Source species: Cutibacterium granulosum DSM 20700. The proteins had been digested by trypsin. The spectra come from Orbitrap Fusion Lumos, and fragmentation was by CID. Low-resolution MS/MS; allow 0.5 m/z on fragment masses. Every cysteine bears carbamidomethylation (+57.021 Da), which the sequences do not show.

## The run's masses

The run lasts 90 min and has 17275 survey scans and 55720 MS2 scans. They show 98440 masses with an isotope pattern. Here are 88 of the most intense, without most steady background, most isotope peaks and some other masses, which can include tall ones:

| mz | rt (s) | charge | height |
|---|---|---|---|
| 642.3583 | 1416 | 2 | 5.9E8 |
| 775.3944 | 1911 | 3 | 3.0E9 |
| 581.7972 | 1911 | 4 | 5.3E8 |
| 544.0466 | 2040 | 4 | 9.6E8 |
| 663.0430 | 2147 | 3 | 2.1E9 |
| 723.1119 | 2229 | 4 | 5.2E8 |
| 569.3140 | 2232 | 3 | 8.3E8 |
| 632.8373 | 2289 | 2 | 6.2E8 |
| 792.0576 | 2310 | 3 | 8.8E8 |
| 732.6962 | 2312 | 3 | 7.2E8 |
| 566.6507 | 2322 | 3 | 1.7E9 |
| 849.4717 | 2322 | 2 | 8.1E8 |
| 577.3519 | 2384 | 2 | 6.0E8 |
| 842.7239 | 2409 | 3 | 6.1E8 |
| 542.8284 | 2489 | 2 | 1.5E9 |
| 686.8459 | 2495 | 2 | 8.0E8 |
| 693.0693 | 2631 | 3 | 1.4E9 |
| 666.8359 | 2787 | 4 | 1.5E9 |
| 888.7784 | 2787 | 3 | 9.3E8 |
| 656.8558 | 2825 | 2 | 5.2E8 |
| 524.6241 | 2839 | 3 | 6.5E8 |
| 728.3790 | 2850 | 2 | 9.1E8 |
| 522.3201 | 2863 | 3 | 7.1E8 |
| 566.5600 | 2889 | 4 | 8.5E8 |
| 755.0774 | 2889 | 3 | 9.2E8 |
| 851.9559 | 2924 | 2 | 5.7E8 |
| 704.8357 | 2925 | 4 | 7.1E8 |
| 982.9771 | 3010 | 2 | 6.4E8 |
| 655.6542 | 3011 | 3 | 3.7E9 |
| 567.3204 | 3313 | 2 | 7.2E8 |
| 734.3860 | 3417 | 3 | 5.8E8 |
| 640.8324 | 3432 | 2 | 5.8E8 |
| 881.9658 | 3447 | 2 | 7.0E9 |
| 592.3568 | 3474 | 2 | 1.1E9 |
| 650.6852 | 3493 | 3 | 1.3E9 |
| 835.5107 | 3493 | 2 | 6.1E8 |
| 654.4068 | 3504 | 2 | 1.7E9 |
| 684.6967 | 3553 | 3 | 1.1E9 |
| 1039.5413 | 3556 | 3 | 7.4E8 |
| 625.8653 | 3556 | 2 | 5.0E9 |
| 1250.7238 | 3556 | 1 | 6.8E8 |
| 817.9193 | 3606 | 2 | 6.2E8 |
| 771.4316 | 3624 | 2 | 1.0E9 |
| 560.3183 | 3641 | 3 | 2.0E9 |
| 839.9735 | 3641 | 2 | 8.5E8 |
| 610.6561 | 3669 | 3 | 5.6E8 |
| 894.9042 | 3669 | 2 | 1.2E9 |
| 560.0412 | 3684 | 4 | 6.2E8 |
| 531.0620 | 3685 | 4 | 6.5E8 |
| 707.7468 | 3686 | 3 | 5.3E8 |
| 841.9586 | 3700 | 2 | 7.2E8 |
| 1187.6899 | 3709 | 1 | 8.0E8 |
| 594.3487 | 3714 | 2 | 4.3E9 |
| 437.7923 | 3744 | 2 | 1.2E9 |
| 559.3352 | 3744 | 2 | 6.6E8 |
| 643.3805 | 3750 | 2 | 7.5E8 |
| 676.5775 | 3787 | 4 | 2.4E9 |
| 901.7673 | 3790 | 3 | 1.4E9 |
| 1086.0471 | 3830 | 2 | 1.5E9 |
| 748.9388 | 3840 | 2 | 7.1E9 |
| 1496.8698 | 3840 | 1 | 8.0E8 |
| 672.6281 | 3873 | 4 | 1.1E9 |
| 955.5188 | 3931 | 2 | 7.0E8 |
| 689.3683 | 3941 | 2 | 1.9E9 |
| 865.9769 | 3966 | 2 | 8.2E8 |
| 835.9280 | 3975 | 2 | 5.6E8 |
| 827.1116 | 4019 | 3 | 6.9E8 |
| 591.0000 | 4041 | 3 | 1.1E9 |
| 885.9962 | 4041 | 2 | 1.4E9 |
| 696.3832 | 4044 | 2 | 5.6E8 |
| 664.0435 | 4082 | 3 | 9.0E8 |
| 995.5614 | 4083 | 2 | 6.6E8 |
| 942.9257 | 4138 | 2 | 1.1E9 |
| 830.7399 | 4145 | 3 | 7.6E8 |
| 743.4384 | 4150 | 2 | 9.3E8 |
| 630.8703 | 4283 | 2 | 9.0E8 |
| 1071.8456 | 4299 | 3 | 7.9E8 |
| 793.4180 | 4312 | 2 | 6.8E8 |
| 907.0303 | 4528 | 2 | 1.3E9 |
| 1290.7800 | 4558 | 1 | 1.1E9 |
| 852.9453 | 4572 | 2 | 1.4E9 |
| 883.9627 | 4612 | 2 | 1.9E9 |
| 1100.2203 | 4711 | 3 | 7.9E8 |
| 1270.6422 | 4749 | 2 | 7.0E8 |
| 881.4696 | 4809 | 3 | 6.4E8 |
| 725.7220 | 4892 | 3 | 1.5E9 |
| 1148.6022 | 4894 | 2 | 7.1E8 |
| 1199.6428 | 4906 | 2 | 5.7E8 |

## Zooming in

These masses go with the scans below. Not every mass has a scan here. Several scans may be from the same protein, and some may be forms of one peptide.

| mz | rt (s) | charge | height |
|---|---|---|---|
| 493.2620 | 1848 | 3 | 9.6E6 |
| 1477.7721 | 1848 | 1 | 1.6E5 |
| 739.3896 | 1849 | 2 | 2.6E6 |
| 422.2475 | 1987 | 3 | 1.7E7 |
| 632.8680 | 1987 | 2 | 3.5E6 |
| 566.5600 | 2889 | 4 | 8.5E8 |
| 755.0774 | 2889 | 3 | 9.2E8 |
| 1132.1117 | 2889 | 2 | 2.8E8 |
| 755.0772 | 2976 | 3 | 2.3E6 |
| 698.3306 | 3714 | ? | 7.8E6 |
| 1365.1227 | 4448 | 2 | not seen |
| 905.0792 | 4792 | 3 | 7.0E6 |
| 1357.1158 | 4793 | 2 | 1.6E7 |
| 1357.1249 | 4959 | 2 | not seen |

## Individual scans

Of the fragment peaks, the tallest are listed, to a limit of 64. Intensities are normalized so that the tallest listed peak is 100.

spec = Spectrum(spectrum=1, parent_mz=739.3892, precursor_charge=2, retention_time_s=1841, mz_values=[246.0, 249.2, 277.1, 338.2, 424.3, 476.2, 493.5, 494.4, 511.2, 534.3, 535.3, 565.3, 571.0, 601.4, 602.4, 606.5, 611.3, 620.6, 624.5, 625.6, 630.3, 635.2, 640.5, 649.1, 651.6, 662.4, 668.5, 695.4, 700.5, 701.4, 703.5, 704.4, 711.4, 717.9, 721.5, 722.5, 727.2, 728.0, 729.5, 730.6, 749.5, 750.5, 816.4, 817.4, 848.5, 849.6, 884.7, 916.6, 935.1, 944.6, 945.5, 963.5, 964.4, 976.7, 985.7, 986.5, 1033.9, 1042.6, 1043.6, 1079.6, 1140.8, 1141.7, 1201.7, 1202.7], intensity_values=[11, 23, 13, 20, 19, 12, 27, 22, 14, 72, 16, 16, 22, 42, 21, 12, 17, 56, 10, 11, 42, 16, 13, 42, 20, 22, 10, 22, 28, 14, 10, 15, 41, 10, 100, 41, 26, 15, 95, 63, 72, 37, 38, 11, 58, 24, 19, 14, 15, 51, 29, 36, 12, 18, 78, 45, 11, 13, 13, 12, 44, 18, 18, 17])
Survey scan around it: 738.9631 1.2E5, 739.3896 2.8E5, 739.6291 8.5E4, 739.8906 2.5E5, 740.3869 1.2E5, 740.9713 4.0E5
Identified fragments: a2 at 249.2 | b2 at 277.1 | y3 at 338.2 | y9^2 or b4 at 493.5 | y5 at 534.3 | y5 iso1 at 535.3 | b10^2 at 571.0 | y11^2 at 601.4 | b11^2 at 620.6 | b5 at 630.3 | b12^2 or y12-18^2 at 649.1 | y6 at 662.4 | b6-18 at 711.4 | b6 at 729.5 | y7 at 749.5 | y7 iso1 at 750.5 | b7 at 816.4 | b7 iso1 at 817.4 | y8 at 848.5 | y8 iso1 at 849.6 | b8 at 944.6 | b8 iso1 at 945.5 | y9 at 985.7 | y9 iso1 at 986.5 | b10 at 1140.8 | b10 iso1 at 1141.7 | y11 at 1201.7
Best match: YISEHVSKPVVGY 0.99

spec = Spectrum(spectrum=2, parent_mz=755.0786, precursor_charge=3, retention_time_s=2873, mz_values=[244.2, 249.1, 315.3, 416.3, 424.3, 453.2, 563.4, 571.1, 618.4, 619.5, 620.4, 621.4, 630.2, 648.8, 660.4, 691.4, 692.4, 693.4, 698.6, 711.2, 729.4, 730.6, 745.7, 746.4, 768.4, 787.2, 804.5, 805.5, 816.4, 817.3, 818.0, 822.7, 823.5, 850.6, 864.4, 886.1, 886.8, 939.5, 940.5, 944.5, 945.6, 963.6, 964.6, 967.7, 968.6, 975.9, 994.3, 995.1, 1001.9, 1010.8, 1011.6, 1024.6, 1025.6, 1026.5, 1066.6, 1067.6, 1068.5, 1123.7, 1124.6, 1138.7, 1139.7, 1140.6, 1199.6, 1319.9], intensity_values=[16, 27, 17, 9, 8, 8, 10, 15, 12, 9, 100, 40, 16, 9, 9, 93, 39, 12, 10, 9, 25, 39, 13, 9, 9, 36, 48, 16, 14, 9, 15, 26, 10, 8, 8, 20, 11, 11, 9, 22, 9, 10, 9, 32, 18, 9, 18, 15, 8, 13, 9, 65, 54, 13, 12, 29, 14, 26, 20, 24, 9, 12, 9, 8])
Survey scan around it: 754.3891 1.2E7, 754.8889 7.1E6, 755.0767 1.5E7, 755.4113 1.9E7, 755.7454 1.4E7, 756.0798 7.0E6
Against scan 1, this peptide measures about 785.45 Da heavier. The peaks in common include that scan's b5, b6, b7, b8, b10 and b10^2. Moved by the same mass, divided by the ion's charge: that scan's y3 to 1123.7 (y11 here), y5 to 1319.9 (y13 here), y11^2 to 994.3 (y19^2 here).
Identified fragments: y2 at 244.2 | y3 at 315.3 | y4 at 416.3 | y5 at 563.4 | b10^2 at 571.1 | y6 at 620.4 | y6 iso1 at 621.4 | b5 at 630.2 | b12^2 at 648.8 | y13^2 at 660.4 | y7 at 691.4 | y7 iso1 at 692.4 | b6 at 729.4 | b13^2 at 730.6 | b14^2 at 787.2 | y8 at 804.5 | y8 iso1 at 805.5 | b7 at 816.4 | b7 iso1 at 817.3 | b15^2 at 822.7 | b16^2 at 850.6 | y17^2 at 886.1 | b8 at 944.5 | b8 iso1 at 945.6 | y9 at 967.7 | y9 iso1 at 968.6 | y19^2 at 994.3 | b19^2 at 1010.8 | y10 at 1024.6 | y10 iso1 at 1025.6 | y11 at 1123.7 | y11 iso1 at 1124.6 | b10 at 1140.6 | y13 at 1319.9
Best match: YISEHVSKPVVGYIAGFTAPK 0.99

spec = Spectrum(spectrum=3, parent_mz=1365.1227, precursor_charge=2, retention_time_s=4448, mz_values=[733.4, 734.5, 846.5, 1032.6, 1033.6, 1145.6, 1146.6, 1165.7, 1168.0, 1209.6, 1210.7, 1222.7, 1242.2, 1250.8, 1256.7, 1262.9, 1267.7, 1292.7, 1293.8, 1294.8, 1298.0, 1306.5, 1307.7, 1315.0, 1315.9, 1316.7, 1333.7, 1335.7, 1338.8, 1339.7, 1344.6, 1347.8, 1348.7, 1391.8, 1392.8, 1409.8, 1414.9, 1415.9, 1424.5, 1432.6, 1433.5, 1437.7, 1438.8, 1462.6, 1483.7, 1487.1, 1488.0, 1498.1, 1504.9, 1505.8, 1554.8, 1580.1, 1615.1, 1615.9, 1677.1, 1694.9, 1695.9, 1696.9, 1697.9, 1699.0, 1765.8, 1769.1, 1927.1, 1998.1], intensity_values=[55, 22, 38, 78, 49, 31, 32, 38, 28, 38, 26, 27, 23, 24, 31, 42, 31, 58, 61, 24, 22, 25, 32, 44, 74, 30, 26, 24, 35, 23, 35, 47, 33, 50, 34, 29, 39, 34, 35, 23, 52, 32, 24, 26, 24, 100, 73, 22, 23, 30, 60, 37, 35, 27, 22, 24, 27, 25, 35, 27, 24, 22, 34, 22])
Identified fragments: y7 at 733.4 | y7 iso1 at 734.5 | y8 at 846.5 | y10 at 1032.6 | y10 iso1 at 1033.6 | y11 at 1145.6 | y12 at 1292.7 | y13 at 1391.8 | y13 iso1 at 1392.8 | a12 at 1409.8 | b12 at 1437.7 | b12 iso1 at 1438.8 | y14 at 1504.9 | b14 at 1697.9 | b14 iso1 at 1699.0
Best match: YFEEDPETDVIVM(+15.99)IGEIGGDAEER 0.90

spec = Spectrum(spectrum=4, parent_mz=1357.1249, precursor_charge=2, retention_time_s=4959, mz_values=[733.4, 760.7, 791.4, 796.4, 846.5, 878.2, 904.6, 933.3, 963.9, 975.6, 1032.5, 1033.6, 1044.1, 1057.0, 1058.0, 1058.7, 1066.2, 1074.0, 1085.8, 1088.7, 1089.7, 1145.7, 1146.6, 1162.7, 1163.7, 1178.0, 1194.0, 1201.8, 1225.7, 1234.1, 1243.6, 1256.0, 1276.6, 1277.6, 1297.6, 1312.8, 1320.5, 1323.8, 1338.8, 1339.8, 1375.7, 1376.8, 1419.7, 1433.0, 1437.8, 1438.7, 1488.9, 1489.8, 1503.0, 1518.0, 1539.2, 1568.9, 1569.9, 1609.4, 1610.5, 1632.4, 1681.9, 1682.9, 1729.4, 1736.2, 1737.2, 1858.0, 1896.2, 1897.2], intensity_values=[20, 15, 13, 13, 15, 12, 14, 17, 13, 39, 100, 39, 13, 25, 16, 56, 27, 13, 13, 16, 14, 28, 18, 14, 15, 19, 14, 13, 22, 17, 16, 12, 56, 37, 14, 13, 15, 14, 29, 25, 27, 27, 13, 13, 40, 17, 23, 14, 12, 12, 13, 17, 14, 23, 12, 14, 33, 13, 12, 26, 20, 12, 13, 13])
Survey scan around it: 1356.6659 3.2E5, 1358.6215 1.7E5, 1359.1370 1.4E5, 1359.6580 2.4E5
Against scan 3, the neutral mass is about 16.00 Da lighter. Recurring here: scan 3's b12, y7, y8, y10 and y11. Moved by the same mass: that scan's b14 to 1681.9, y12 to 1276.6, y13 to 1375.7, y14 to 1488.9.
Identified fragments: y7 at 733.4 | y8 at 846.5 | y9 at 975.6 | y10 at 1032.5 | y10 iso1 at 1033.6 | y11 at 1145.7 | y11 iso1 at 1146.6 | b10 at 1225.7 | y12 at 1276.6 | y12 iso1 at 1277.6 | b11 at 1338.8 | b11 iso1 at 1339.8 | y13 at 1375.7 | y13 iso1 at 1376.8 | b12-18 at 1419.7 | b12 at 1437.8 | b12 iso1 at 1438.7 | y14 at 1488.9 | y14 iso1 at 1489.8 | b13 at 1568.9 | b13 iso1 at 1569.9 | b14 at 1681.9 | b14 iso1 at 1682.9
Best match: YFEEDPETDVIVMIGEIGGDAEER 0.90

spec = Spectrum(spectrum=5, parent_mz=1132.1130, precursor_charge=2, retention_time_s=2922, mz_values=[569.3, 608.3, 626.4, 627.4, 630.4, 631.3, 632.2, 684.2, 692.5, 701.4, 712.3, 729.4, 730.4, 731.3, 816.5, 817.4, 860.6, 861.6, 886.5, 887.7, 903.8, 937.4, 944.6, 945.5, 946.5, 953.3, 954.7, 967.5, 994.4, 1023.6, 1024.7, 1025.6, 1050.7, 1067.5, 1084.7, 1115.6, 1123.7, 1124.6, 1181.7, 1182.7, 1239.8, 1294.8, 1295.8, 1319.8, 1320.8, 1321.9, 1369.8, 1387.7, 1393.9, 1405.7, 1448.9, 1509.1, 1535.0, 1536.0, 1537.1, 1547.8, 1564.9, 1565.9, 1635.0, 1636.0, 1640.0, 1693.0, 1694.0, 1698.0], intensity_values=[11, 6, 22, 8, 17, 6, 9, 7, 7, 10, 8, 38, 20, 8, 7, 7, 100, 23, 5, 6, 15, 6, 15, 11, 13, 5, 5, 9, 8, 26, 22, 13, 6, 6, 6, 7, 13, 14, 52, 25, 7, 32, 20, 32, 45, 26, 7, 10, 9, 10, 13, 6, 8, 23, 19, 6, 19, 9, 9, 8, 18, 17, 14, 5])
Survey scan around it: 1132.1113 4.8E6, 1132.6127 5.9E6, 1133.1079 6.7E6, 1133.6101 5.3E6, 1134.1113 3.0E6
Same neutral mass as scan 2, in a different charge state. Shared peaks include scan 2's b5, b6, b7, b8, y9, y13 and y19^2.
Identified fragments: b5 at 630.4 | b5 iso1 at 631.3 | a6 at 701.4 | b6 at 729.4 | b6 iso1 at 730.4 | b7 at 816.5 | b8 at 944.6 | b8 iso1 at 945.5 | y9 at 967.5 | y19^2 at 994.4 | b9-18 at 1023.6 | b11 at 1239.8 | y13 at 1319.8 | y15 at 1535.0
Best match: YISEHVSKPVVGYIAGFTAPK 0.99

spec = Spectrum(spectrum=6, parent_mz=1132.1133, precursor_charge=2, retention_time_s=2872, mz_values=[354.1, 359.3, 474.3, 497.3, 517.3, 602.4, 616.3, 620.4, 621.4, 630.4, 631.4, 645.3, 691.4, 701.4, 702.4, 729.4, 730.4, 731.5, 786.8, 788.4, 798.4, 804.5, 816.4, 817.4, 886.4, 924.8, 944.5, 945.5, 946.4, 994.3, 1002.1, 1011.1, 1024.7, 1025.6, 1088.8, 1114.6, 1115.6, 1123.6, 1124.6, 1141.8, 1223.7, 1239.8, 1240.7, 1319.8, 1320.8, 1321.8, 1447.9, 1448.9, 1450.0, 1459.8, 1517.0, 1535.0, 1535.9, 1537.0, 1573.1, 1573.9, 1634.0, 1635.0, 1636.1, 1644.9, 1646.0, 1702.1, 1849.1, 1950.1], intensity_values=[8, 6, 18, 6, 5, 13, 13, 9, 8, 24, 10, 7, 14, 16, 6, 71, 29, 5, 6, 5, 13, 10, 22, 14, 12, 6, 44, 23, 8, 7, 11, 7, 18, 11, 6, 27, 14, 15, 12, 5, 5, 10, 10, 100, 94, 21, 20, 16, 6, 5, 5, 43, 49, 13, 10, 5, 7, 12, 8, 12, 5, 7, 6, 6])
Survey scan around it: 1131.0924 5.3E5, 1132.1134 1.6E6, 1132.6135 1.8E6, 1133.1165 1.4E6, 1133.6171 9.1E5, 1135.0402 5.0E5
Same precursor as scan 5. Shared peaks include that scan's b5, b6, b7, b8, b11, y13, y15 and y19^2.
Identified fragments: a5 or y6-18 at 602.4 | y6 at 620.4 | b5 at 630.4 | b5 iso1 at 631.4 | y7 at 691.4 | a6 at 701.4 | b6 at 729.4 | b6 iso1 at 730.4 | a7 at 788.4 | b7-18 at 798.4 | y8 at 804.5 | b7 at 816.4 | b7 iso1 at 817.4 | y17^2 at 886.4 | b8 at 944.5 | b8 iso1 at 945.5 | y19^2 at 994.3 | y10 at 1024.7 | y10 iso1 at 1025.6 | b11 at 1239.8 | b11 iso1 at 1240.7 | y13 at 1319.8 | y13 iso1 at 1320.8 | y14 at 1447.9 | y14 iso1 at 1448.9 | b13 at 1459.8 | y15-18 at 1517.0 | y15 at 1535.0 | y15 iso1 at 1535.9 | y16 at 1634.0
Best match: YISEHVSKPVVGYIAGFTAPK 0.99

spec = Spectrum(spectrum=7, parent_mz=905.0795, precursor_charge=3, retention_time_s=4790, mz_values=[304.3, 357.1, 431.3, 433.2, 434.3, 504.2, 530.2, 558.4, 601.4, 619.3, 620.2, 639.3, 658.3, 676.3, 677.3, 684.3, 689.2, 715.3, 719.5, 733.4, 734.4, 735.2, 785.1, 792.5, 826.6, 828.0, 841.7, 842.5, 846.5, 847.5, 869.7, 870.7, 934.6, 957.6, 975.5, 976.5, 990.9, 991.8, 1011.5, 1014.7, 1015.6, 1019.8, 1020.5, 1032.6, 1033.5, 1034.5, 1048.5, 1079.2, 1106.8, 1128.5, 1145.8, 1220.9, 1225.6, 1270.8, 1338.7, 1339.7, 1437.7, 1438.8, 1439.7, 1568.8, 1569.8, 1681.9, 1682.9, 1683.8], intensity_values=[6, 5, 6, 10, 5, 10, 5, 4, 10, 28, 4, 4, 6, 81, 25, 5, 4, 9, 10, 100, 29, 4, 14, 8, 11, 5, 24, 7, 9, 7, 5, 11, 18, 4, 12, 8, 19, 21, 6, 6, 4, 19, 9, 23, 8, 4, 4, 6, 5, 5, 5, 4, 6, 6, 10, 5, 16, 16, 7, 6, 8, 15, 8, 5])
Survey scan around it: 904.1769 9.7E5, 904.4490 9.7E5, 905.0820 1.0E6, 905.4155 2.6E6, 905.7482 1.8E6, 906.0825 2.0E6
The same neutral mass as scan 4, in a different charge state, but 3 min earlier. The peaks in common include scan 4's b11, b12, b13, b14, y7, y8, y9 and y10.
Identified fragments: y2 at 304.3 | y3 at 433.2 | y4 at 504.2 | y5-18 at 601.4 | y5 at 619.3 | y5 iso1 at 620.2 | y6-18 at 658.3 | y6 at 676.3 | y6 iso1 at 677.3 | b5 at 684.3 | y7-18 at 715.3 | b12^2 at 719.5 | y7 at 733.4 | y7 iso1 at 734.4 | b13^2 at 785.1 | b14^2 at 841.7 | y8 at 846.5 | b16^2 at 934.6 | y9-18 at 957.6 | y9 at 975.5 | y9 iso1 at 976.5 | b17^2 at 990.9 | b8 at 1011.5 | y10-18 at 1014.7 | b18^2 at 1019.8 | y10 at 1032.6 | y10 iso1 at 1033.5 | b10 at 1225.6 | b11 at 1338.7 | b11 iso1 at 1339.7 | b12 at 1437.7 | b12 iso1 at 1438.8 | b13 at 1568.8 | y15-18 at 1569.8 | b14 at 1681.9 | b14 iso1 at 1682.9
Best match: YFEEDPETDVIVMIGEIGGDAEER 0.99

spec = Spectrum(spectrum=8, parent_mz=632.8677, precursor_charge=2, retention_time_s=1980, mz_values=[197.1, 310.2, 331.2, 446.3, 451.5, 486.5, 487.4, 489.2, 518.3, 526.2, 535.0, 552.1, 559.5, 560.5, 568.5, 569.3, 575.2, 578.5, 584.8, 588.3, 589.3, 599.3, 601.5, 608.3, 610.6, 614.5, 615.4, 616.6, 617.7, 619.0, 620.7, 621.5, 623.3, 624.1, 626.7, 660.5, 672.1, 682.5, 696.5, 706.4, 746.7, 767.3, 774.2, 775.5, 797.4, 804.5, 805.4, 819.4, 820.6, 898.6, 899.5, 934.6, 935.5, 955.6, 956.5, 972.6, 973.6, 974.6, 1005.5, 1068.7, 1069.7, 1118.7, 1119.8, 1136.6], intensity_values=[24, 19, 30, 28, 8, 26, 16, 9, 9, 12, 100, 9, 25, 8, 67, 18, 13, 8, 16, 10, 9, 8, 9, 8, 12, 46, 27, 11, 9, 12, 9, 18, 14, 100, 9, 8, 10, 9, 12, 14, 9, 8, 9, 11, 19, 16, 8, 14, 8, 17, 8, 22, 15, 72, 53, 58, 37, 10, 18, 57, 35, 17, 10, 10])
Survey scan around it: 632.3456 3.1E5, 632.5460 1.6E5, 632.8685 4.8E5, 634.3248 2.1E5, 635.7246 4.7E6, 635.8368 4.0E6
Identified fragments: b2 at 197.1 | b3 at 310.2 | y3 at 331.2 | y4 at 446.3 | y10^2 at 535.0 | y5 at 559.5 | y5 iso1 at 560.5 | p-18^2 at 624.1 | y6 at 696.5 | b7 at 706.4 | y7 at 797.4 | b8 at 819.4 | b8 iso1 at 820.6 | y8 at 898.6 | y8 iso1 at 899.5 | b9 at 934.6 | b9 iso1 at 935.5 | y9 at 955.6 | y9 iso1 at 956.5 | b10 at 1005.5 | y10 at 1068.7 | y10 iso1 at 1069.7 | b11 at 1118.7 | b11 iso1 at 1119.8
Best match: PVIGTTHIDALK 0.99

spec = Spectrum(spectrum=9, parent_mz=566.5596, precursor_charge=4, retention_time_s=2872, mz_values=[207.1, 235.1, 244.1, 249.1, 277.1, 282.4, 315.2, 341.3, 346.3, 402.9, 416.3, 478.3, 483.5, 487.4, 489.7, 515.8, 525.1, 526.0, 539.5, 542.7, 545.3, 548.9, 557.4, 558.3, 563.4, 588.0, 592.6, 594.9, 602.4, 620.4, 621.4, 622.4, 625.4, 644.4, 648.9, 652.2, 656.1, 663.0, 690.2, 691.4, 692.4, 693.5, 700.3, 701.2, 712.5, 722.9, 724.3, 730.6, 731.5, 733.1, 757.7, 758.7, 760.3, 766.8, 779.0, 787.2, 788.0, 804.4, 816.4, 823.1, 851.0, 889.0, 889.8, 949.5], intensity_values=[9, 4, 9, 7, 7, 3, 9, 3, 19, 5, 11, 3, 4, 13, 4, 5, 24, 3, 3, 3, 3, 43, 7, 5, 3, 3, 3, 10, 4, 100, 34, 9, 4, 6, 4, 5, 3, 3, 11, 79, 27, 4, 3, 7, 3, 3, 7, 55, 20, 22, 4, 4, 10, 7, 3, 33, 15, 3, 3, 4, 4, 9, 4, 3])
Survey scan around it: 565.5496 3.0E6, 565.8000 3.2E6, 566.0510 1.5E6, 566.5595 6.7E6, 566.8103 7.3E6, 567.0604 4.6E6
The same neutral mass as scan 6, in a different charge state and at about the same time. Recurring here: that scan's b7, y6, y7 and y8.
Identified fragments: y2 at 244.1 | a2 at 249.1 | b2 at 277.1 | y3 at 315.2 | y7^2 or b3-18 at 346.3 | y4 at 416.3 | b13^3 at 487.4 | b14^3 at 525.1 | b15^3 at 548.9 | y5 at 563.4 | y6 at 620.4 | y6 iso1 at 621.4 | b12^2 at 648.9 | y7 at 691.4 | y7 iso1 at 692.4 | b13^2 at 730.6 | b14^2 at 787.2 | y8 at 804.4 | b7 at 816.4 | b16^2 at 851.0 | y9-18 at 949.5
Best match: YISEHVSKPVVGYIAGFTAPK 0.99

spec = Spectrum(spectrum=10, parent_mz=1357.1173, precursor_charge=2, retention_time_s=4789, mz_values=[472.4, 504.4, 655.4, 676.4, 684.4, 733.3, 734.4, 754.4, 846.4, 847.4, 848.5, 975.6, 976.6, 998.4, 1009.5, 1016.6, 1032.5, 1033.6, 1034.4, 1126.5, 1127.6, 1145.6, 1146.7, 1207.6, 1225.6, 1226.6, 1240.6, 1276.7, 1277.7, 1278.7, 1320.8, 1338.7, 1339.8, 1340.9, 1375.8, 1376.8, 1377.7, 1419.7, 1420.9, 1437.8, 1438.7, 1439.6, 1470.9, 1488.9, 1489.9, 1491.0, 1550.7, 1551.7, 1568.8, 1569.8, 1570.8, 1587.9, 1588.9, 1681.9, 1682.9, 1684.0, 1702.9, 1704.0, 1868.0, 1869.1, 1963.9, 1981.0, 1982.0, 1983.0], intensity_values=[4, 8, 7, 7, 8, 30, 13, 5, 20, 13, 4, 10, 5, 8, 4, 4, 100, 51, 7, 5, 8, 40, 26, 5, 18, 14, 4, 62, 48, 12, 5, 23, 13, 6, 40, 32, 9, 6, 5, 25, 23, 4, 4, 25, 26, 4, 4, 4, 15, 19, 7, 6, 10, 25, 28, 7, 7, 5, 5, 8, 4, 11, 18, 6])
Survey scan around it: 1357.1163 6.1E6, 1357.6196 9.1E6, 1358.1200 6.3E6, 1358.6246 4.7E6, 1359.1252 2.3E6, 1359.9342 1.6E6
The same neutral mass as scan 7, in a different charge state and at about the same time. Recurring here: scan 7's b13, b14, y4, y6, y7, y8, y9 and y10.
Identified fragments: y4 at 504.4 | y6 at 676.4 | b5 at 684.4 | y7 at 733.3 | y7 iso1 at 734.4 | y8 at 846.4 | y8 iso1 at 847.4 | y9 at 975.6 | y9 iso1 at 976.6 | y10 at 1032.5 | y10 iso1 at 1033.6 | b9 at 1126.5 | y11-18 at 1127.6 | y11 at 1145.6 | y11 iso1 at 1146.7 | b10-18 at 1207.6 | b10 at 1225.6 | b10 iso1 at 1226.6 | y12 at 1276.7 | y12 iso1 at 1277.7 | b11 at 1338.7 | b11 iso1 at 1339.8 | y13 at 1375.8 | y13 iso1 at 1376.8 | b12-18 at 1419.7 | b12-18 iso1 at 1420.9 | b12 at 1437.8 | b12 iso1 at 1438.7 | y14-18 at 1470.9 | y14 at 1488.9 | y14 iso1 at 1489.9 | b13-18 at 1550.7 | b13 at 1568.8 | y15 at 1587.9 | b14 at 1681.9 | b14 iso1 at 1682.9 | y16 at 1702.9 | y16 iso1 at 1704.0 | b16 at 1868.0 | b17 at 1981.0
Best match: YFEEDPETDVIVMIGEIGGDAEER 0.99

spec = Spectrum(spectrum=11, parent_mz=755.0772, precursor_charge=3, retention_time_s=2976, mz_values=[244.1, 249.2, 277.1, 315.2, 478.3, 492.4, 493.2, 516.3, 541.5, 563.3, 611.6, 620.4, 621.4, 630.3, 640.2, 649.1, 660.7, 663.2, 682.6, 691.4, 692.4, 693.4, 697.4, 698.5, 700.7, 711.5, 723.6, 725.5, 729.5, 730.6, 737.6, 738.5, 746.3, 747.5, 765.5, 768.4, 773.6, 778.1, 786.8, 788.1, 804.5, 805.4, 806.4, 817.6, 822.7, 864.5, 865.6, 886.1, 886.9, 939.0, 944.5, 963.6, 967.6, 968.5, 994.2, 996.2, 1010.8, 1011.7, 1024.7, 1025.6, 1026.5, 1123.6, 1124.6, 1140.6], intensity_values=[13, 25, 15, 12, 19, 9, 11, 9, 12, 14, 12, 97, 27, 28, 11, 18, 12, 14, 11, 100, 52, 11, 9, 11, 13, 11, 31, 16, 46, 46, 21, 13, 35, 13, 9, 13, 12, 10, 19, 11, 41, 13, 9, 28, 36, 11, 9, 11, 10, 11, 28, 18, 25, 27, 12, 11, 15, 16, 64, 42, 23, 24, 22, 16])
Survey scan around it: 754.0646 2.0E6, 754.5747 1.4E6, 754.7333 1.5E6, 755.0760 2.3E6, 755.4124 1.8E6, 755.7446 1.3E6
The same neutral mass as scan 9, in a different charge state, but 2 min later. Shared peaks include scan 9's b2, b12^2, y2, y3, y5, y6, y7 and y8.
Identified fragments: y2 at 244.1 | a2 at 249.2 | b2 at 277.1 | y3 at 315.2 | b4 at 493.2 | y5 at 563.3 | y6 at 620.4 | y6 iso1 at 621.4 | b5 at 630.3 | b12^2 at 649.1 | y13^2 at 660.7 | y7 at 691.4 | y7 iso1 at 692.4 | b6 at 729.5 | b14-18^2 at 778.1 | y8 at 804.5 | y8 iso1 at 805.4 | y16^2 at 817.6 | b15^2 at 822.7 | y17^2 at 886.1 | b8 at 944.5 | y9 at 967.6 | y19^2 at 994.2 | b19^2 at 1010.8 | y10 at 1024.7 | y10 iso1 at 1025.6 | y11 at 1123.6 | b10 at 1140.6
Best match: YISEHVSKPVVGYIAGFTAPK 0.99

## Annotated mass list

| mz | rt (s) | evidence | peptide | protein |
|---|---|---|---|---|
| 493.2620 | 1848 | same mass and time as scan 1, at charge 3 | YISEHVSKPVVGY | sucD |
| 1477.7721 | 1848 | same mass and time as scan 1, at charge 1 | YISEHVSKPVVGY | sucD |
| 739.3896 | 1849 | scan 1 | YISEHVSKPVVGY | sucD |
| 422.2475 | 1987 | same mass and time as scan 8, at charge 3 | PVIGTTHIDALK | sucD |
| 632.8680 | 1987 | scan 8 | PVIGTTHIDALK | sucD |
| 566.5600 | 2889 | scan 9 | YISEHVSKPVVGYIAGFTAPK | sucD |
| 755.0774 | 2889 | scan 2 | YISEHVSKPVVGYIAGFTAPK | sucD |
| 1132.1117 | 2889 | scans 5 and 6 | YISEHVSKPVVGYIAGFTAPK | sucD |
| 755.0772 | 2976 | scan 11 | YISEHVSKPVVGYIAGFTAPK | sucD |
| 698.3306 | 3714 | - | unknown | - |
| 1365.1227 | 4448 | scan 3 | YFEEDPETDVIVM(+15.99)IGEIGGDAEER | sucD |
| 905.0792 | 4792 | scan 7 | YFEEDPETDVIVMIGEIGGDAEER | sucD |
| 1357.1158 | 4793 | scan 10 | YFEEDPETDVIVMIGEIGGDAEER | sucD |
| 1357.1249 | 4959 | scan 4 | YFEEDPETDVIVMIGEIGGDAEER | sucD |

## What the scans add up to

- Scans 1, 2, 3, 4, 5, 6, 7, 8, 9, 10 and 11: 4 peptides of Succinate--CoA ligase [ADP-forming] subunit alpha (sucD, U1EX27). These scans cover residues 186-221 and 225-245 of its 297 residues.